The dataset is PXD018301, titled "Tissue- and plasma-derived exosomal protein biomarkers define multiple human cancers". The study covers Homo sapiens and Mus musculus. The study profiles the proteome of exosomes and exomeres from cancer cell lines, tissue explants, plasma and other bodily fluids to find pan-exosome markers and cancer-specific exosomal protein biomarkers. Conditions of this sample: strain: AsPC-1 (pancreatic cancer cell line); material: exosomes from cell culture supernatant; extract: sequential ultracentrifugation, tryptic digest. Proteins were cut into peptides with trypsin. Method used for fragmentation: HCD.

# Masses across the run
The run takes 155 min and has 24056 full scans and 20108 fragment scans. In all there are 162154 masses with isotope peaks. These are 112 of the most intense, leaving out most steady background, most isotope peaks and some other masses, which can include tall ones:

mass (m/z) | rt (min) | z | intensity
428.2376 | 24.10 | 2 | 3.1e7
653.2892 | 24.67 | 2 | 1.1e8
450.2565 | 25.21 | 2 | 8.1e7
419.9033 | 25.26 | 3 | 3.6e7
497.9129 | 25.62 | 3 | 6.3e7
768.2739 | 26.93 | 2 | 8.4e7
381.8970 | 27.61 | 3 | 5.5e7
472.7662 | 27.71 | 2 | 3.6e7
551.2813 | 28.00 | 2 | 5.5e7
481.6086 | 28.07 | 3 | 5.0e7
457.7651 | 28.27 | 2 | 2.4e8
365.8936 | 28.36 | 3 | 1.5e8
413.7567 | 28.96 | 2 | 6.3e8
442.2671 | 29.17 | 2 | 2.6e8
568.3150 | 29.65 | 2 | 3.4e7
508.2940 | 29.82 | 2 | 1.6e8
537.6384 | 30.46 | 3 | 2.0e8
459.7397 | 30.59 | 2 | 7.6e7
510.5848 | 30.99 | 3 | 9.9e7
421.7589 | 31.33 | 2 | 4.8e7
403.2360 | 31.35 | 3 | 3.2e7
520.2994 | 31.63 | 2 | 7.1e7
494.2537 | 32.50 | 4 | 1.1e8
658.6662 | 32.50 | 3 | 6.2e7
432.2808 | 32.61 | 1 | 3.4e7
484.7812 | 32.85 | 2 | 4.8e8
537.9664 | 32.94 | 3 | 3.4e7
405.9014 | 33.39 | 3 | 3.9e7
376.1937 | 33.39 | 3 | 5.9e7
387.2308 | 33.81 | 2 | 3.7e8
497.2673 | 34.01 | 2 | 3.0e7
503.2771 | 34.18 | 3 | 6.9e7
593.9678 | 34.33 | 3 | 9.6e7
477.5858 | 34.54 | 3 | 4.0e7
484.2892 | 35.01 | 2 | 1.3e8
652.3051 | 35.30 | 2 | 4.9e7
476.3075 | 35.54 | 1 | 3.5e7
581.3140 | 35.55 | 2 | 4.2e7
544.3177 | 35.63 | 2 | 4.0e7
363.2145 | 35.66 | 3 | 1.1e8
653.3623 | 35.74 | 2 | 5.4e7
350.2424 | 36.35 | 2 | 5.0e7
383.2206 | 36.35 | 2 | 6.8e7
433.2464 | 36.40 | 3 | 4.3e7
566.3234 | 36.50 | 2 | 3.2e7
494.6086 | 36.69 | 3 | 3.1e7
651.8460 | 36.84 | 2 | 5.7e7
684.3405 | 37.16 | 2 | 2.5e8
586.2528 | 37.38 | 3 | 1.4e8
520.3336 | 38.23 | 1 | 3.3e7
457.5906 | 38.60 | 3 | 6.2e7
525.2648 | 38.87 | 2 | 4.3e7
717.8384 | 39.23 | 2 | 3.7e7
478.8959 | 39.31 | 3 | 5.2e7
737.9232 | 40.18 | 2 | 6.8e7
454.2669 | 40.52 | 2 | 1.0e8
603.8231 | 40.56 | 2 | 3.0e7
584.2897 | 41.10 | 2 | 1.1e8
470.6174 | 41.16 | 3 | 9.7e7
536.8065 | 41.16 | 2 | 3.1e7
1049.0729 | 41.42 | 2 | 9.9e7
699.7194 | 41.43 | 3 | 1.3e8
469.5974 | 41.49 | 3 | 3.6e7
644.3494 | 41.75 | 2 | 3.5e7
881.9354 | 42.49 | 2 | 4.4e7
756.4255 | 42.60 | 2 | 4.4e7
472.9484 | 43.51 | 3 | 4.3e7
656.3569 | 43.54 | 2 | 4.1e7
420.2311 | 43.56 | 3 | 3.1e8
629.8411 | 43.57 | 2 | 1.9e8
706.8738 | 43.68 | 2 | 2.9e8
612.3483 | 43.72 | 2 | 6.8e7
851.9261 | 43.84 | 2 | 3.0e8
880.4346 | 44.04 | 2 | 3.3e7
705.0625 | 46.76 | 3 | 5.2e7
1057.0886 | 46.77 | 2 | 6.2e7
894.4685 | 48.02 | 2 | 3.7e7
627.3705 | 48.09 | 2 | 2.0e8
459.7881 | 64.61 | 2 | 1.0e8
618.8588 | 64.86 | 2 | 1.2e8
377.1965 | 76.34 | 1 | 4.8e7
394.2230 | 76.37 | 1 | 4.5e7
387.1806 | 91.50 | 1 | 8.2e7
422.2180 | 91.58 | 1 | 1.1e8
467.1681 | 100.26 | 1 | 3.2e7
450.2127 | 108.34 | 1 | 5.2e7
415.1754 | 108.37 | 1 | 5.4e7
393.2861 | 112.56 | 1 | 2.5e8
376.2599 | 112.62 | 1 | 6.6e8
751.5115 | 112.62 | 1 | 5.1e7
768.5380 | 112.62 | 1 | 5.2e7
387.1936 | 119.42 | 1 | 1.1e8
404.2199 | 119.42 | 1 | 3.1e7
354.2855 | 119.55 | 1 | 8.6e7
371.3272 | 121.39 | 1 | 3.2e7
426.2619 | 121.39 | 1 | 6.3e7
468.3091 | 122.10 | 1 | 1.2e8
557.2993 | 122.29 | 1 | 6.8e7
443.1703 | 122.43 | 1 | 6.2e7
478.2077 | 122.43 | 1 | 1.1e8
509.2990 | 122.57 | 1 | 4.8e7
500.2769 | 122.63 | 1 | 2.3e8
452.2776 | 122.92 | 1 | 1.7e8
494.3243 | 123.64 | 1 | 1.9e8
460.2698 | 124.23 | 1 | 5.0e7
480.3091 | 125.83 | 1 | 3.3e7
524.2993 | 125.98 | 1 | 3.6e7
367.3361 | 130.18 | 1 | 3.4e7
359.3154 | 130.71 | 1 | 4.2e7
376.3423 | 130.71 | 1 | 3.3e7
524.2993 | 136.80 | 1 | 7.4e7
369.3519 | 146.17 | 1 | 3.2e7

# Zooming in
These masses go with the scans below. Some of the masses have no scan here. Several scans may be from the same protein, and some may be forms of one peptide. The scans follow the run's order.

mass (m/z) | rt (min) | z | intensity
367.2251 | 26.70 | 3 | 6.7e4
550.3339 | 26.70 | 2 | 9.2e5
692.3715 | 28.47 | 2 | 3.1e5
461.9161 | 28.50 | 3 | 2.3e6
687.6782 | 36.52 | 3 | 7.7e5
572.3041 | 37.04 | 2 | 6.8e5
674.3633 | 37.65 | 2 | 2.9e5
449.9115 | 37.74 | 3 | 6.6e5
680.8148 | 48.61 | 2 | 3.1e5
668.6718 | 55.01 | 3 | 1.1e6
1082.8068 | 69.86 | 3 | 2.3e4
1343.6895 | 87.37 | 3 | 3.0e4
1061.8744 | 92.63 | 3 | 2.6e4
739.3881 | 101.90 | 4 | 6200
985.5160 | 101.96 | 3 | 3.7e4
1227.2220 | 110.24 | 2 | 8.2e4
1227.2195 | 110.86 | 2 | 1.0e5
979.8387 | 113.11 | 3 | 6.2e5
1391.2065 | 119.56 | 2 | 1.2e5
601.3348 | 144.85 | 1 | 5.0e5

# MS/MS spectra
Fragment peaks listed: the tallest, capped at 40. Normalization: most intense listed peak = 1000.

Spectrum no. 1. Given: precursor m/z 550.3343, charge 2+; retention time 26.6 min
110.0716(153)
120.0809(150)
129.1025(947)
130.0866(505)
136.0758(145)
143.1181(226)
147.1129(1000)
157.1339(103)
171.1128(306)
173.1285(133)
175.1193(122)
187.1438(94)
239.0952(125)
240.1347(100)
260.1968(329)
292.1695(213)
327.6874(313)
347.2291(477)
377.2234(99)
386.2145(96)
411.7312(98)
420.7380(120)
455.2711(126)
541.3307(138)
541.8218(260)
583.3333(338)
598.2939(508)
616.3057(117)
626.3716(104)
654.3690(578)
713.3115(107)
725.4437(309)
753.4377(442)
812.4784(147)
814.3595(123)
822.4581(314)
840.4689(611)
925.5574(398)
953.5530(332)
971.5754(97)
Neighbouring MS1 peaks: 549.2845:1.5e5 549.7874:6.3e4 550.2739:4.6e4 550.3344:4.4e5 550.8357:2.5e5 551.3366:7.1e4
Best hit: RANIQAVSLK (prob. 0.99)
From: Charged multivesicular body protein 2a (CHMP2A, O43633, Homo sapiens)
Peaks accounted for:
y1-18	129.1025
y1-17	130.0866
int. AV-28	143.1181
y1	147.1129
int. AV	171.1128
y2	260.1968
b5^2+	292.1695
b6^2+	327.6874
y3	347.2291
b7^2+	377.2234
b8-18^2+	411.7312
b8^2+	420.7380
b4	455.2711
precursor-18^2+	541.3307
precursor-17^2+	541.8218
b5	583.3333
a6	626.3716
b6	654.3690
a7	725.4437
b7	753.4377
a8	812.4784
b8-18	822.4581
b8	840.4689
a9	925.5574
b9	953.5530

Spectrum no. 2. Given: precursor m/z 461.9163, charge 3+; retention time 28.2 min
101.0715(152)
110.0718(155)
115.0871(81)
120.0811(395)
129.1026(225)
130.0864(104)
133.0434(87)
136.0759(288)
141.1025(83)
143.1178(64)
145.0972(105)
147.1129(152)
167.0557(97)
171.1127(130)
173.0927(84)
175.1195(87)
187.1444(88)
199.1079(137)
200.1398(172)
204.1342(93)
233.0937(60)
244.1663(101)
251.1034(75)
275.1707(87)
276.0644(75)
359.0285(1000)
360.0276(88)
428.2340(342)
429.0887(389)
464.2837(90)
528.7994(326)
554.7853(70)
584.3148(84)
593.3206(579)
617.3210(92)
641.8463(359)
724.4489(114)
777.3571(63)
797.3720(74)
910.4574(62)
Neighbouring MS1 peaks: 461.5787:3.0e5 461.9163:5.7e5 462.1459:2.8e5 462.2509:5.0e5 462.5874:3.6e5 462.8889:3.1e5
Best hit: TPEELLRQNQR (prob. 0.99)
From: Charged multivesicular body protein 2a (CHMP2A, O43633, Homo sapiens)
Peaks accounted for:
immonium Q	101.0715
a2	171.1127
y1	175.1195
b2	199.1079
y10^3+	428.2340
y8^2+	528.7994
y9-18^2+	584.3148
y9^2+	593.3206
y10^2+	641.8463

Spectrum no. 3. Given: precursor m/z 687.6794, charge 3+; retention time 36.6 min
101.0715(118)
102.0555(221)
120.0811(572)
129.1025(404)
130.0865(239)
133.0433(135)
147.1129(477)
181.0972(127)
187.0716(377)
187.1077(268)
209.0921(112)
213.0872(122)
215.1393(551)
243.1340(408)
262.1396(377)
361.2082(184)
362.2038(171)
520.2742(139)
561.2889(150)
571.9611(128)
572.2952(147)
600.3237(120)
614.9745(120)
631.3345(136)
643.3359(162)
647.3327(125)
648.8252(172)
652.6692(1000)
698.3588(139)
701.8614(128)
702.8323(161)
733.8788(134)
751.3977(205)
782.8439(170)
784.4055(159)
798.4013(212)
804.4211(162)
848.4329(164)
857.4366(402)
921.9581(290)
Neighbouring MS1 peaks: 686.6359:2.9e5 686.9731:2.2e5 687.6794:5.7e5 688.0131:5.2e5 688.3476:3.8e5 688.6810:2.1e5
Best hit: LEEM[+57.0215]VTRLDQEVAEVDK (prob. 0.20) / LEE[+57.0215]MVTRLDQEVAEVDK (prob. 0.15) / something else (prob. 0.65)
From: Tumor susceptibility gene 101 protein (Tsg101, Q61187, Mus musculus), if the peptide is right
Peaks accounted for (top candidate):
immonium Q	101.0715
immonium E	102.0555
y1-18	129.1025
y1-17	130.0865
y1	147.1129
a2	215.1393
b2	243.1340
y2	262.1396
y3	361.2082
y5	561.2889
y6-17	643.3359
y12^2+	701.8614
y13^2+	751.3977

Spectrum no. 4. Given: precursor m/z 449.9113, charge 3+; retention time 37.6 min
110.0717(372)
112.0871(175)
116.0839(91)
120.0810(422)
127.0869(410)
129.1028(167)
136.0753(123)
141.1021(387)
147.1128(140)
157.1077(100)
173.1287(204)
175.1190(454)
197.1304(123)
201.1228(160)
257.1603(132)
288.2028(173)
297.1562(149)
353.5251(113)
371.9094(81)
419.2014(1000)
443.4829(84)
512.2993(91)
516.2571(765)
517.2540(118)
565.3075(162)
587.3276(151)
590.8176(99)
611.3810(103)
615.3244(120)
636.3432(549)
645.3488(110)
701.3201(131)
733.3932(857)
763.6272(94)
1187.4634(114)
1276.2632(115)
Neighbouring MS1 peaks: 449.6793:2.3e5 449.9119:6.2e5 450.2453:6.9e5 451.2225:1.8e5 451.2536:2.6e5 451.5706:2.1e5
Best hit: RFDPVPAQYVR (prob. 0.99)
From: Neuropilin-2 (Nrp2, O35375, Mus musculus)
Peaks accounted for:
immonium R-17	112.0871
immonium F	120.0810
immonium Y	136.0753
y1-18	157.1077
y1	175.1190
y2-17	257.1603
int. PAQ	297.1562
b3	419.2014
b4	516.2571
y4	565.3075
a5	587.3276
b5	615.3244
y5	636.3432
y6	733.3932

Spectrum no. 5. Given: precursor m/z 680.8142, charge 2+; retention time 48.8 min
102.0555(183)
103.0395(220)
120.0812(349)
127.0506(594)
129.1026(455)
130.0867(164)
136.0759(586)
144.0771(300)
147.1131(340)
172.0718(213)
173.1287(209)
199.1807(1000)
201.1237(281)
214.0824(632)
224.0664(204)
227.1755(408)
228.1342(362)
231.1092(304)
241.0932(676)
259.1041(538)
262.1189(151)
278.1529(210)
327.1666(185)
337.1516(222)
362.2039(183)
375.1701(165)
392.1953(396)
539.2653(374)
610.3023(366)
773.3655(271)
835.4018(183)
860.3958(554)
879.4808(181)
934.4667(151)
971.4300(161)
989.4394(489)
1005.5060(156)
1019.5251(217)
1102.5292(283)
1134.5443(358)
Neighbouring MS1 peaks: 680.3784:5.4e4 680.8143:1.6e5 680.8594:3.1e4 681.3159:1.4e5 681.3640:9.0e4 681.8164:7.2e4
Best hit: [+57.0215]-NSLESYAFNMK (prob. 0.90)
From: Heat shock cognate 71 kDa protein (HSPA8, P11142, Homo sapiens)
Peaks accounted for:
immonium E	102.0555
immonium F	120.0812
y1-18	129.1026
y1-17	130.0867
immonium Y	136.0759
a1	144.0771
y1	147.1131
b1	172.0718
int. SL-28	173.1287
int. SL	201.1237
a2	231.1092
b2-18	241.0932
b2	259.1041
int. FN	262.1189
y2	278.1529
y3-17	375.1701
y3	392.1953
y4	539.2653
y5	610.3023
y6	773.3655
y7	860.3958
y8-18	971.4300
y8	989.4394
y9	1102.5292

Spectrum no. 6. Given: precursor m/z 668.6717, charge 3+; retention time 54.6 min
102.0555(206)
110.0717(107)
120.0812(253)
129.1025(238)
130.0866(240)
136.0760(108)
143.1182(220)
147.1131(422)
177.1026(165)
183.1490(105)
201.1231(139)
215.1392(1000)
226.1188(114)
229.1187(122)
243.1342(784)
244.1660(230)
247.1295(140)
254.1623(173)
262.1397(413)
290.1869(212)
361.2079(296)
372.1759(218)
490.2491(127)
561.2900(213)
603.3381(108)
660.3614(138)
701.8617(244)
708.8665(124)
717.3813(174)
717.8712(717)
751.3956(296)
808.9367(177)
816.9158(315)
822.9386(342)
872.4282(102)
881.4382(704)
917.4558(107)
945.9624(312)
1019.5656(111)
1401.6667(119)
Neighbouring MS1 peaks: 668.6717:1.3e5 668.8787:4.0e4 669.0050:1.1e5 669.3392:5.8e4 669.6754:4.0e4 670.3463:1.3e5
Best hit: LEEMVTRLDQEVAEVDK (prob. 0.99)
From: Tumor susceptibility gene 101 protein (Tsg101, Q61187, Mus musculus)
Peaks accounted for:
immonium E	102.0555
y1-18	129.1025
y1-17	130.0866
y1	147.1131
int. VT	201.1231
a2	215.1392
int. LD	229.1187
b2	243.1342
y2	262.1397
y3	361.2079
b3	372.1759
y4	490.2491
y5	561.2900
y6	660.3614
y12^2+	701.8617
y13^2+	751.3956
y14^2+	816.9158
y15-18^2+	872.4282
y15^2+	881.4382
y8	917.4558
y16^2+	945.9624

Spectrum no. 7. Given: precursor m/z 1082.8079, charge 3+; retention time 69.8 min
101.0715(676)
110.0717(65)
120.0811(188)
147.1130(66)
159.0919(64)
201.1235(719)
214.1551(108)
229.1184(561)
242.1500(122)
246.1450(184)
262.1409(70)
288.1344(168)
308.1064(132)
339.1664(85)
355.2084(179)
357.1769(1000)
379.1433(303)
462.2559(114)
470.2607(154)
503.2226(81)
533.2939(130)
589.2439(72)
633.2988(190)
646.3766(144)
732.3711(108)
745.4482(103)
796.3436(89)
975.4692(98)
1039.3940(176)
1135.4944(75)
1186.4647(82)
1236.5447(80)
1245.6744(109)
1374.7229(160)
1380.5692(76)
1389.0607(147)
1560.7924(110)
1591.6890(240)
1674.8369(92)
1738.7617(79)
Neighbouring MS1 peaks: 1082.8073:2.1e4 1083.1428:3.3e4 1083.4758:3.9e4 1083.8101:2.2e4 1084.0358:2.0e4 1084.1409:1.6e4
Best hit: DLQLPSGFNC[+57.0215]NFDFPEETC[+57.0215]GWVYDHAK (prob. 0.90)
From: Neuropilin-2 (Nrp2, O35375, Mus musculus)
Peaks accounted for:
immonium Q	101.0715
immonium H	110.0717
immonium F	120.0811
y1	147.1130
immonium W	159.0919
a2	201.1235
int. LQ-28	214.1551
b2	229.1184
int. LQ	242.1500
b3-18	339.1664
y3	355.2084
b3	357.1769
b4	470.2607
int. PSGFN	503.2226
y5	633.2988
y6	732.3711
y13^2+	796.3436
y8	975.4692
y9	1135.4944
y19-17^2+	1186.4647
y10	1236.5447
y23-17^2+	1380.5692
y23^2+	1389.0607
y13	1591.6890
y14	1738.7617

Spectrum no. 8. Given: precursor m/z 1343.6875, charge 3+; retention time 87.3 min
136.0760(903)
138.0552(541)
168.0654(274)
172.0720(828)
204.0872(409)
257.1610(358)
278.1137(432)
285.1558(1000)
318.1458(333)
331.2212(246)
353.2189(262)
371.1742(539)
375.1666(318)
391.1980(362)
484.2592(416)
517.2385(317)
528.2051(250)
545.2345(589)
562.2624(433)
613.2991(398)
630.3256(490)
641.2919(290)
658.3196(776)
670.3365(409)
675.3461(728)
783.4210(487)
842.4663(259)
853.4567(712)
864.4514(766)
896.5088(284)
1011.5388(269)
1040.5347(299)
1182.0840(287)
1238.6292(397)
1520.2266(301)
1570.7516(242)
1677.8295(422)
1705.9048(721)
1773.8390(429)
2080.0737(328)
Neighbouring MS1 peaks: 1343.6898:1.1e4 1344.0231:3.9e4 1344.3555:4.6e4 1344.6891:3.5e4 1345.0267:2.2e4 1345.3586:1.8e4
Best hit: GNIYNIPIC[+57.0215]LWLLDTYPYNPPIC[+57.0215]FVKPTSSMTIK (prob. 0.60) / something else (prob. 0.40)
From: Tumor susceptibility gene 101 protein (Tsg101, Q61187, Mus musculus), if the peptide is right
Peaks accounted for:
immonium Y	136.0760
b2	172.0720
a3	257.1610
int. YN	278.1137
b3	285.1558
int. PIC[+57.0215]	371.1742
int. PYN	375.1666
int. NIY	391.1980
int. IPIC[+57.0215]	484.2592
b5-17	545.2345
b5	562.2624
b6-17	658.3196
int. PIC[+57.0215]LW	670.3365
b6	675.3461
int. PIC[+57.0215]LWL	783.4210
y15^2+	853.4567
y8	864.4514
y18^2+	1040.5347
y15	1705.9048
y18	2080.0737

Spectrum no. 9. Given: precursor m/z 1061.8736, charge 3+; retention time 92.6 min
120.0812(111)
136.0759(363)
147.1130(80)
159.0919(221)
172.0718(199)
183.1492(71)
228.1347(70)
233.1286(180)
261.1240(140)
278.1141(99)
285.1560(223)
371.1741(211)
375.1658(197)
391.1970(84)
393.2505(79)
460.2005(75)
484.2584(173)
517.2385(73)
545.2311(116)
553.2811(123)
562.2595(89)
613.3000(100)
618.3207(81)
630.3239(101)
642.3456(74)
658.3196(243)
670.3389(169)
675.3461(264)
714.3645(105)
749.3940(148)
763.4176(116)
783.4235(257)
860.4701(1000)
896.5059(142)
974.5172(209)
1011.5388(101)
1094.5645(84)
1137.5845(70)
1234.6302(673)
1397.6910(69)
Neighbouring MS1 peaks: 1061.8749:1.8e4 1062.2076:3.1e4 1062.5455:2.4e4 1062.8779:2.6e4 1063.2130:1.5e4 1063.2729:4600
Best hit: GNIYNIPIC[+57.0215]LWLLDTYPYNPPIC[+57.0215]FVK (prob. 0.99)
From: Tumor susceptibility gene 101 protein (Tsg101, Q61187, Mus musculus)
Peaks accounted for:
immonium F	120.0812
immonium Y	136.0759
y1	147.1130
immonium W	159.0919
b2	172.0718
int. NI	228.1347
int. YP-28	233.1286
int. YP	261.1240
int. YN	278.1141
b3	285.1560
int. PIC[+57.0215]	371.1741
int. PYN	375.1658
int. NIY	391.1970
y3	393.2505
int. C[+57.0215]LW	460.2005
int. IPIC[+57.0215]	484.2584
b5-17	545.2311
y4	553.2811
b5	562.2595
b6-17	658.3196
int. PIC[+57.0215]LW	670.3389
b6	675.3461
int. PPIC[+57.0215]FV	714.3645
y6	763.4176
int. PIC[+57.0215]LWL	783.4235
y7	860.4701
y8	974.5172
y9	1137.5845
y10	1234.6302
y11	1397.6910

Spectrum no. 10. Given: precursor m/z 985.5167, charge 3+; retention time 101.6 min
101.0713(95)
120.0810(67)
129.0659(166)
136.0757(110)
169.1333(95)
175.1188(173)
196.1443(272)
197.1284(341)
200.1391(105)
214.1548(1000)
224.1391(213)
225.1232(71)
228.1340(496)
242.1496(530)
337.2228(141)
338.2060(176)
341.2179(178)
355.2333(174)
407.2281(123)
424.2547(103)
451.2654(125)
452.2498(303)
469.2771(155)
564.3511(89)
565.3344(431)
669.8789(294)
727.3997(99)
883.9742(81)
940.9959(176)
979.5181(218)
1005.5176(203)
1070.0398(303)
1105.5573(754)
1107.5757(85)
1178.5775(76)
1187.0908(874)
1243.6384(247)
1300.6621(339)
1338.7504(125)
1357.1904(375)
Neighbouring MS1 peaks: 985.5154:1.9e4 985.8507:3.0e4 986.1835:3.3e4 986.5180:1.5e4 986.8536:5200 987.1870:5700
Best hit: QILNLYAEENAIEDTIFYLGEALRR (prob. 0.99)
From: Tumor susceptibility gene 101 protein (Tsg101, Q61187, Mus musculus)
Peaks accounted for:
a1	101.0713
immonium F	120.0810
immonium Y	136.0757
y1	175.1188
int. LN-28	200.1391
a2	214.1548
b2-18	224.1391
b2-17	225.1232
int. LN	228.1340
b2	242.1496
b3-18	337.2228
b3-17	338.2060
int. ILN	341.2179
b3	355.2333
b4-18	451.2654
b4-17	452.2498
b4	469.2771
b5-18	564.3511
b5-17	565.3344
y11^2+	669.8789
y12^2+	727.3997
y15^2+	883.9742
y16^2+	940.9959
precursor-18^3+	979.5181
y17^2+	1005.5176
y18^2+	1070.0398
y19^2+	1105.5573
y20-17^2+	1178.5775
y20^2+	1187.0908
y21^2+	1243.6384
y22^2+	1300.6621
y11	1338.7504
y23^2+	1357.1904

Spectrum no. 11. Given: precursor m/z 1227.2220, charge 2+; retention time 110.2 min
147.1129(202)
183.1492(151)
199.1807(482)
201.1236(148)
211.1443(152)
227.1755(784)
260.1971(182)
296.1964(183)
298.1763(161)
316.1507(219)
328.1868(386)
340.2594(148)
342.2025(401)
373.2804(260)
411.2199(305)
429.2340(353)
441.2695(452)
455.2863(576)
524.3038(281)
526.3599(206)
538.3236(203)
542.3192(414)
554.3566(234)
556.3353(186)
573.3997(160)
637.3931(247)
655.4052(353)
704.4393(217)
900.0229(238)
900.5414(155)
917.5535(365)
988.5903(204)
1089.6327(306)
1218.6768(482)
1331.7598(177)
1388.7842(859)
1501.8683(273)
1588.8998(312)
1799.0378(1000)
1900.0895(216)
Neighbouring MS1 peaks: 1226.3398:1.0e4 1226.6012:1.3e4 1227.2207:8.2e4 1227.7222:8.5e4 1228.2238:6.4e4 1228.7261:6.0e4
Best hit: LLLDVTPLSLGIETAGGVMTVLIK (prob. 0.99)
From: Heat shock cognate 71 kDa protein (HSPA8, P11142, Homo sapiens)
Peaks accounted for:
y1	147.1129
int. PL-28	183.1492
a2	199.1807
int. VT	201.1236
int. PL	211.1443
b2	227.1755
y2	260.1971
int. VTP	298.1763
int. DVT	316.1507
int. LDV	328.1868
b3	340.2594
int. LLD	342.2025
y3	373.2804
int. LDVT	429.2340
int. LLDV	441.2695
b4	455.2863
a5	526.3599
b5	554.3566
y5	573.3997
b6-18	637.3931
b6	655.4052
y6	704.4393
y18^2+	900.0229
y9	917.5535
y10	988.5903
y11	1089.6327
y12	1218.6768
y13	1331.7598
y14	1388.7842
y15	1501.8683
y16	1588.8998
y18	1799.0378
y19	1900.0895

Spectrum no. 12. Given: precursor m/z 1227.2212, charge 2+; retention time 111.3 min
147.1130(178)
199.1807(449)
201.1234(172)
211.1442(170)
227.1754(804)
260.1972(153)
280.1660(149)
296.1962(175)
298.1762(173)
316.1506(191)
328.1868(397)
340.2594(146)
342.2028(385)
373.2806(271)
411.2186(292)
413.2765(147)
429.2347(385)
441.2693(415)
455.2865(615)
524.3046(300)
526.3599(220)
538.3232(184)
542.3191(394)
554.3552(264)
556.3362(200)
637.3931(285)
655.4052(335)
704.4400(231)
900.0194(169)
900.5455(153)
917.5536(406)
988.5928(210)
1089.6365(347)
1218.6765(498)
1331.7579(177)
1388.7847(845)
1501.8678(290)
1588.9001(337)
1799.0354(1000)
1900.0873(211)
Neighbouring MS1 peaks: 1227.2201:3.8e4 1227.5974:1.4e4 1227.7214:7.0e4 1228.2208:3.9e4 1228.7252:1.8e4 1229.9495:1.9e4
Same precursor as scan 11. Shared peaks include that scan's y12, y13, y14, y15, y16, y18, y18^2+ and y19.
Best hit: LLLDVTPLSLGIETAGGVMTVLIK (prob. 0.99)
From: Heat shock cognate 71 kDa protein (HSPA8, P11142, Homo sapiens)
Peaks accounted for:
y1	147.1130
a2	199.1807
int. VT	201.1234
int. PL	211.1442
b2	227.1754
y2	260.1972
int. VTP-18	280.1660
int. VTP	298.1762
int. DVT	316.1506
int. LDV	328.1868
b3	340.2594
int. LLD	342.2028
y3	373.2806
int. LDVT	429.2347
int. LLDV	441.2693
b4	455.2865
a5	526.3599
b5	554.3552
b6-18	637.3931
b6	655.4052
y6	704.4400
y18^2+	900.0194
y9	917.5536
y10	988.5928
y11	1089.6365
y12	1218.6765
y13	1331.7579
y14	1388.7847
y15	1501.8678
y16	1588.9001
y18	1799.0354
y19	1900.0873

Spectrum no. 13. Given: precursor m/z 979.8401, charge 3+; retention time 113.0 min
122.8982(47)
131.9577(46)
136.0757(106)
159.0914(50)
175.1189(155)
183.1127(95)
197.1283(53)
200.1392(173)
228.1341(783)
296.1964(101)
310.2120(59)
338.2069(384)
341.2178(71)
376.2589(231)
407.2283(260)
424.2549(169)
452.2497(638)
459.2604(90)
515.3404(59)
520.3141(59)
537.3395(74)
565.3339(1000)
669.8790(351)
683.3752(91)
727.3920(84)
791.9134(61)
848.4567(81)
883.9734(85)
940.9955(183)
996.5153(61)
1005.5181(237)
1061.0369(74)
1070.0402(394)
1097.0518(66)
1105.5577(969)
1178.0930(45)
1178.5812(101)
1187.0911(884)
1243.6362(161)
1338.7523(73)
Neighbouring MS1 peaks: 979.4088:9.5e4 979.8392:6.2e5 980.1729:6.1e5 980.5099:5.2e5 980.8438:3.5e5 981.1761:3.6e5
Relative to scan 10, the neutral mass is about 17.03 Da lighter. Shared peaks include that scan's y12^2+, y15^2+, y16^2+, y17^2+, y18^2+, y19^2+, y20^2+ and y21^2+. Moved by the same mass: that scan's b3 to 338.2069, b4 to 452.2497.
Best hit: [-17.0265]-QILNLYAEENAIEDTIFYLGEALRR (prob. 0.99)
From: Tumor susceptibility gene 101 protein (Tsg101, Q61187, Mus musculus)
Peaks accounted for:
immonium Y	136.0757
y1	175.1189
a2	197.1283
int. LN-28	200.1392
int. LN	228.1341
a3	310.2120
b3	338.2069
int. ILN	341.2178
a4	424.2549
b4	452.2497
y4	515.3404
a5	537.3395
b5	565.3339
y11^2+	669.8790
y12^2+	727.3920
y13^2+	791.9134
y14^2+	848.4567
y15^2+	883.9734
y16^2+	940.9955
y17-18^2+	996.5153
y17^2+	1005.5181
y18-18^2+	1061.0369
y18^2+	1070.0402
y19-17^2+	1097.0518
y19^2+	1105.5577
y20-18^2+	1178.0930
y20-17^2+	1178.5812
y20^2+	1187.0911
y21^2+	1243.6362
y11	1338.7523

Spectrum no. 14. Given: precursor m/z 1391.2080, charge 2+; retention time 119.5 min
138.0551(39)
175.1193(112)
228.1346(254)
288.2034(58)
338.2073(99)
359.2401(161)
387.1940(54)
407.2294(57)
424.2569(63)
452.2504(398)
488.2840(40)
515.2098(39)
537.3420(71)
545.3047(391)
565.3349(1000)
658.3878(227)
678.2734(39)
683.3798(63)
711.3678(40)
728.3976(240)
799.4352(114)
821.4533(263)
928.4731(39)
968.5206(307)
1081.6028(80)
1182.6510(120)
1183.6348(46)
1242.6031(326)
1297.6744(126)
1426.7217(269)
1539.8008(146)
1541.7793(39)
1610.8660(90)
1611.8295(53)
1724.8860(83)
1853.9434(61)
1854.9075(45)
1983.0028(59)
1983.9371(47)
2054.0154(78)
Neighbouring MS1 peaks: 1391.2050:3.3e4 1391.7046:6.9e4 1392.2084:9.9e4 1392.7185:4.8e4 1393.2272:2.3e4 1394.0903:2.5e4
Against scan 13, this peptide measures about 156.10 Da lighter. The peaks in common include that scan's b3, b4, b5 and y1. Shifted by that mass: scan 13's y4 to 359.2401 (y3 here), y11 to 1182.6510 (y10 here).
Best hit: [-17.0265]-QILNLYAEENAIEDTIFYLGEALR (prob. 0.99)
From: Tumor susceptibility gene 101 protein (Tsg101, Q61187, Mus musculus)
Peaks accounted for:
y1	175.1193
int. LN	228.1346
y2	288.2034
b3	338.2073
y3	359.2401
a4	424.2569
b4	452.2504
y4	488.2840
a5	537.3420
y5	545.3047
b5	565.3349
y6	658.3878
b6-17	711.3678
b6	728.3976
b7	799.4352
y7	821.4533
b8	928.4731
y8	968.5206
y9	1081.6028
y10	1182.6510
b11	1242.6031
y11	1297.6744
y12	1426.7217
y13	1539.8008
y15	1724.8860
y16	1853.9434
y18	2054.0154

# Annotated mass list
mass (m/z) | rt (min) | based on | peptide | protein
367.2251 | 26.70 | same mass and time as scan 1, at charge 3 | RANIQAVSLK | CHMP2A
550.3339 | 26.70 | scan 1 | RANIQAVSLK | CHMP2A
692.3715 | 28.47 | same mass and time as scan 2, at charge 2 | TPEELLRQNQR | CHMP2A
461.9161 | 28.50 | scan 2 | TPEELLRQNQR | CHMP2A
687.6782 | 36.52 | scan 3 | LEEM[+57.0215]VTRLDQEVAEVDK (only a guess) | Tsg101, if the peptide is right
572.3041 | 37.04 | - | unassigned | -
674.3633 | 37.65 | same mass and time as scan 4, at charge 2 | RFDPVPAQYVR | Nrp2
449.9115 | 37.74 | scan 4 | RFDPVPAQYVR | Nrp2
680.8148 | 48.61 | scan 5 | [+57.0215]-NSLESYAFNMK | HSPA8
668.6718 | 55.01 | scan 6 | LEEMVTRLDQEVAEVDK | Tsg101
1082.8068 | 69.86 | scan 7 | DLQLPSGFNC[+57.0215]NFDFPEETC[+57.0215]GWVYDHAK | Nrp2
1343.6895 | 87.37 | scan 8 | GNIYNIPIC[+57.0215]LWLLDTYPYNPPIC[+57.0215]FVKPTSSMTIK (uncertain) | Tsg101, if the peptide is right
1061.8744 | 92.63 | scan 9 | GNIYNIPIC[+57.0215]LWLLDTYPYNPPIC[+57.0215]FVK | Tsg101
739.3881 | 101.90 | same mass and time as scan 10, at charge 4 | QILNLYAEENAIEDTIFYLGEALRR | Tsg101
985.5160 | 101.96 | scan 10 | QILNLYAEENAIEDTIFYLGEALRR | Tsg101
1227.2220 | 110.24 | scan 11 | LLLDVTPLSLGIETAGGVMTVLIK | HSPA8
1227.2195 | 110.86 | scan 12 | LLLDVTPLSLGIETAGGVMTVLIK | HSPA8
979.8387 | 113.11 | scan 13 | [-17.0265]-QILNLYAEENAIEDTIFYLGEALRR | Tsg101
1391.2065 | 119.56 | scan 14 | [-17.0265]-QILNLYAEENAIEDTIFYLGEALR | Tsg101
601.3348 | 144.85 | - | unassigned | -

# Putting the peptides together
- Scans 1 and 2: 2 peptides of Charged multivesicular body protein 2a (CHMP2A, O43633, Homo sapiens). These scans cover residues 10-20 and 80-89 of its 222 residues.
- Scans 4 and 7: 2 peptides of Neuropilin-2 (Nrp2, O35375, Mus musculus). These scans cover residues 562-572 and 637-663 of its 931 residues.
- Scans 5, 11 and 12: 2 peptides of Heat shock cognate 71 kDa protein (HSPA8, P11142, Homo sapiens). These scans cover residues 392-415 and 540-550 of its 646 residues.
- Scans 6, 9, 10, 13 and 14: 4 peptides of Tumor susceptibility gene 101 protein (Tsg101, Q61187, Mus musculus). These scans cover residues 65-90, 271-287 and 328-352 of its 391 residues. Scans 3 and 8 may belong here too.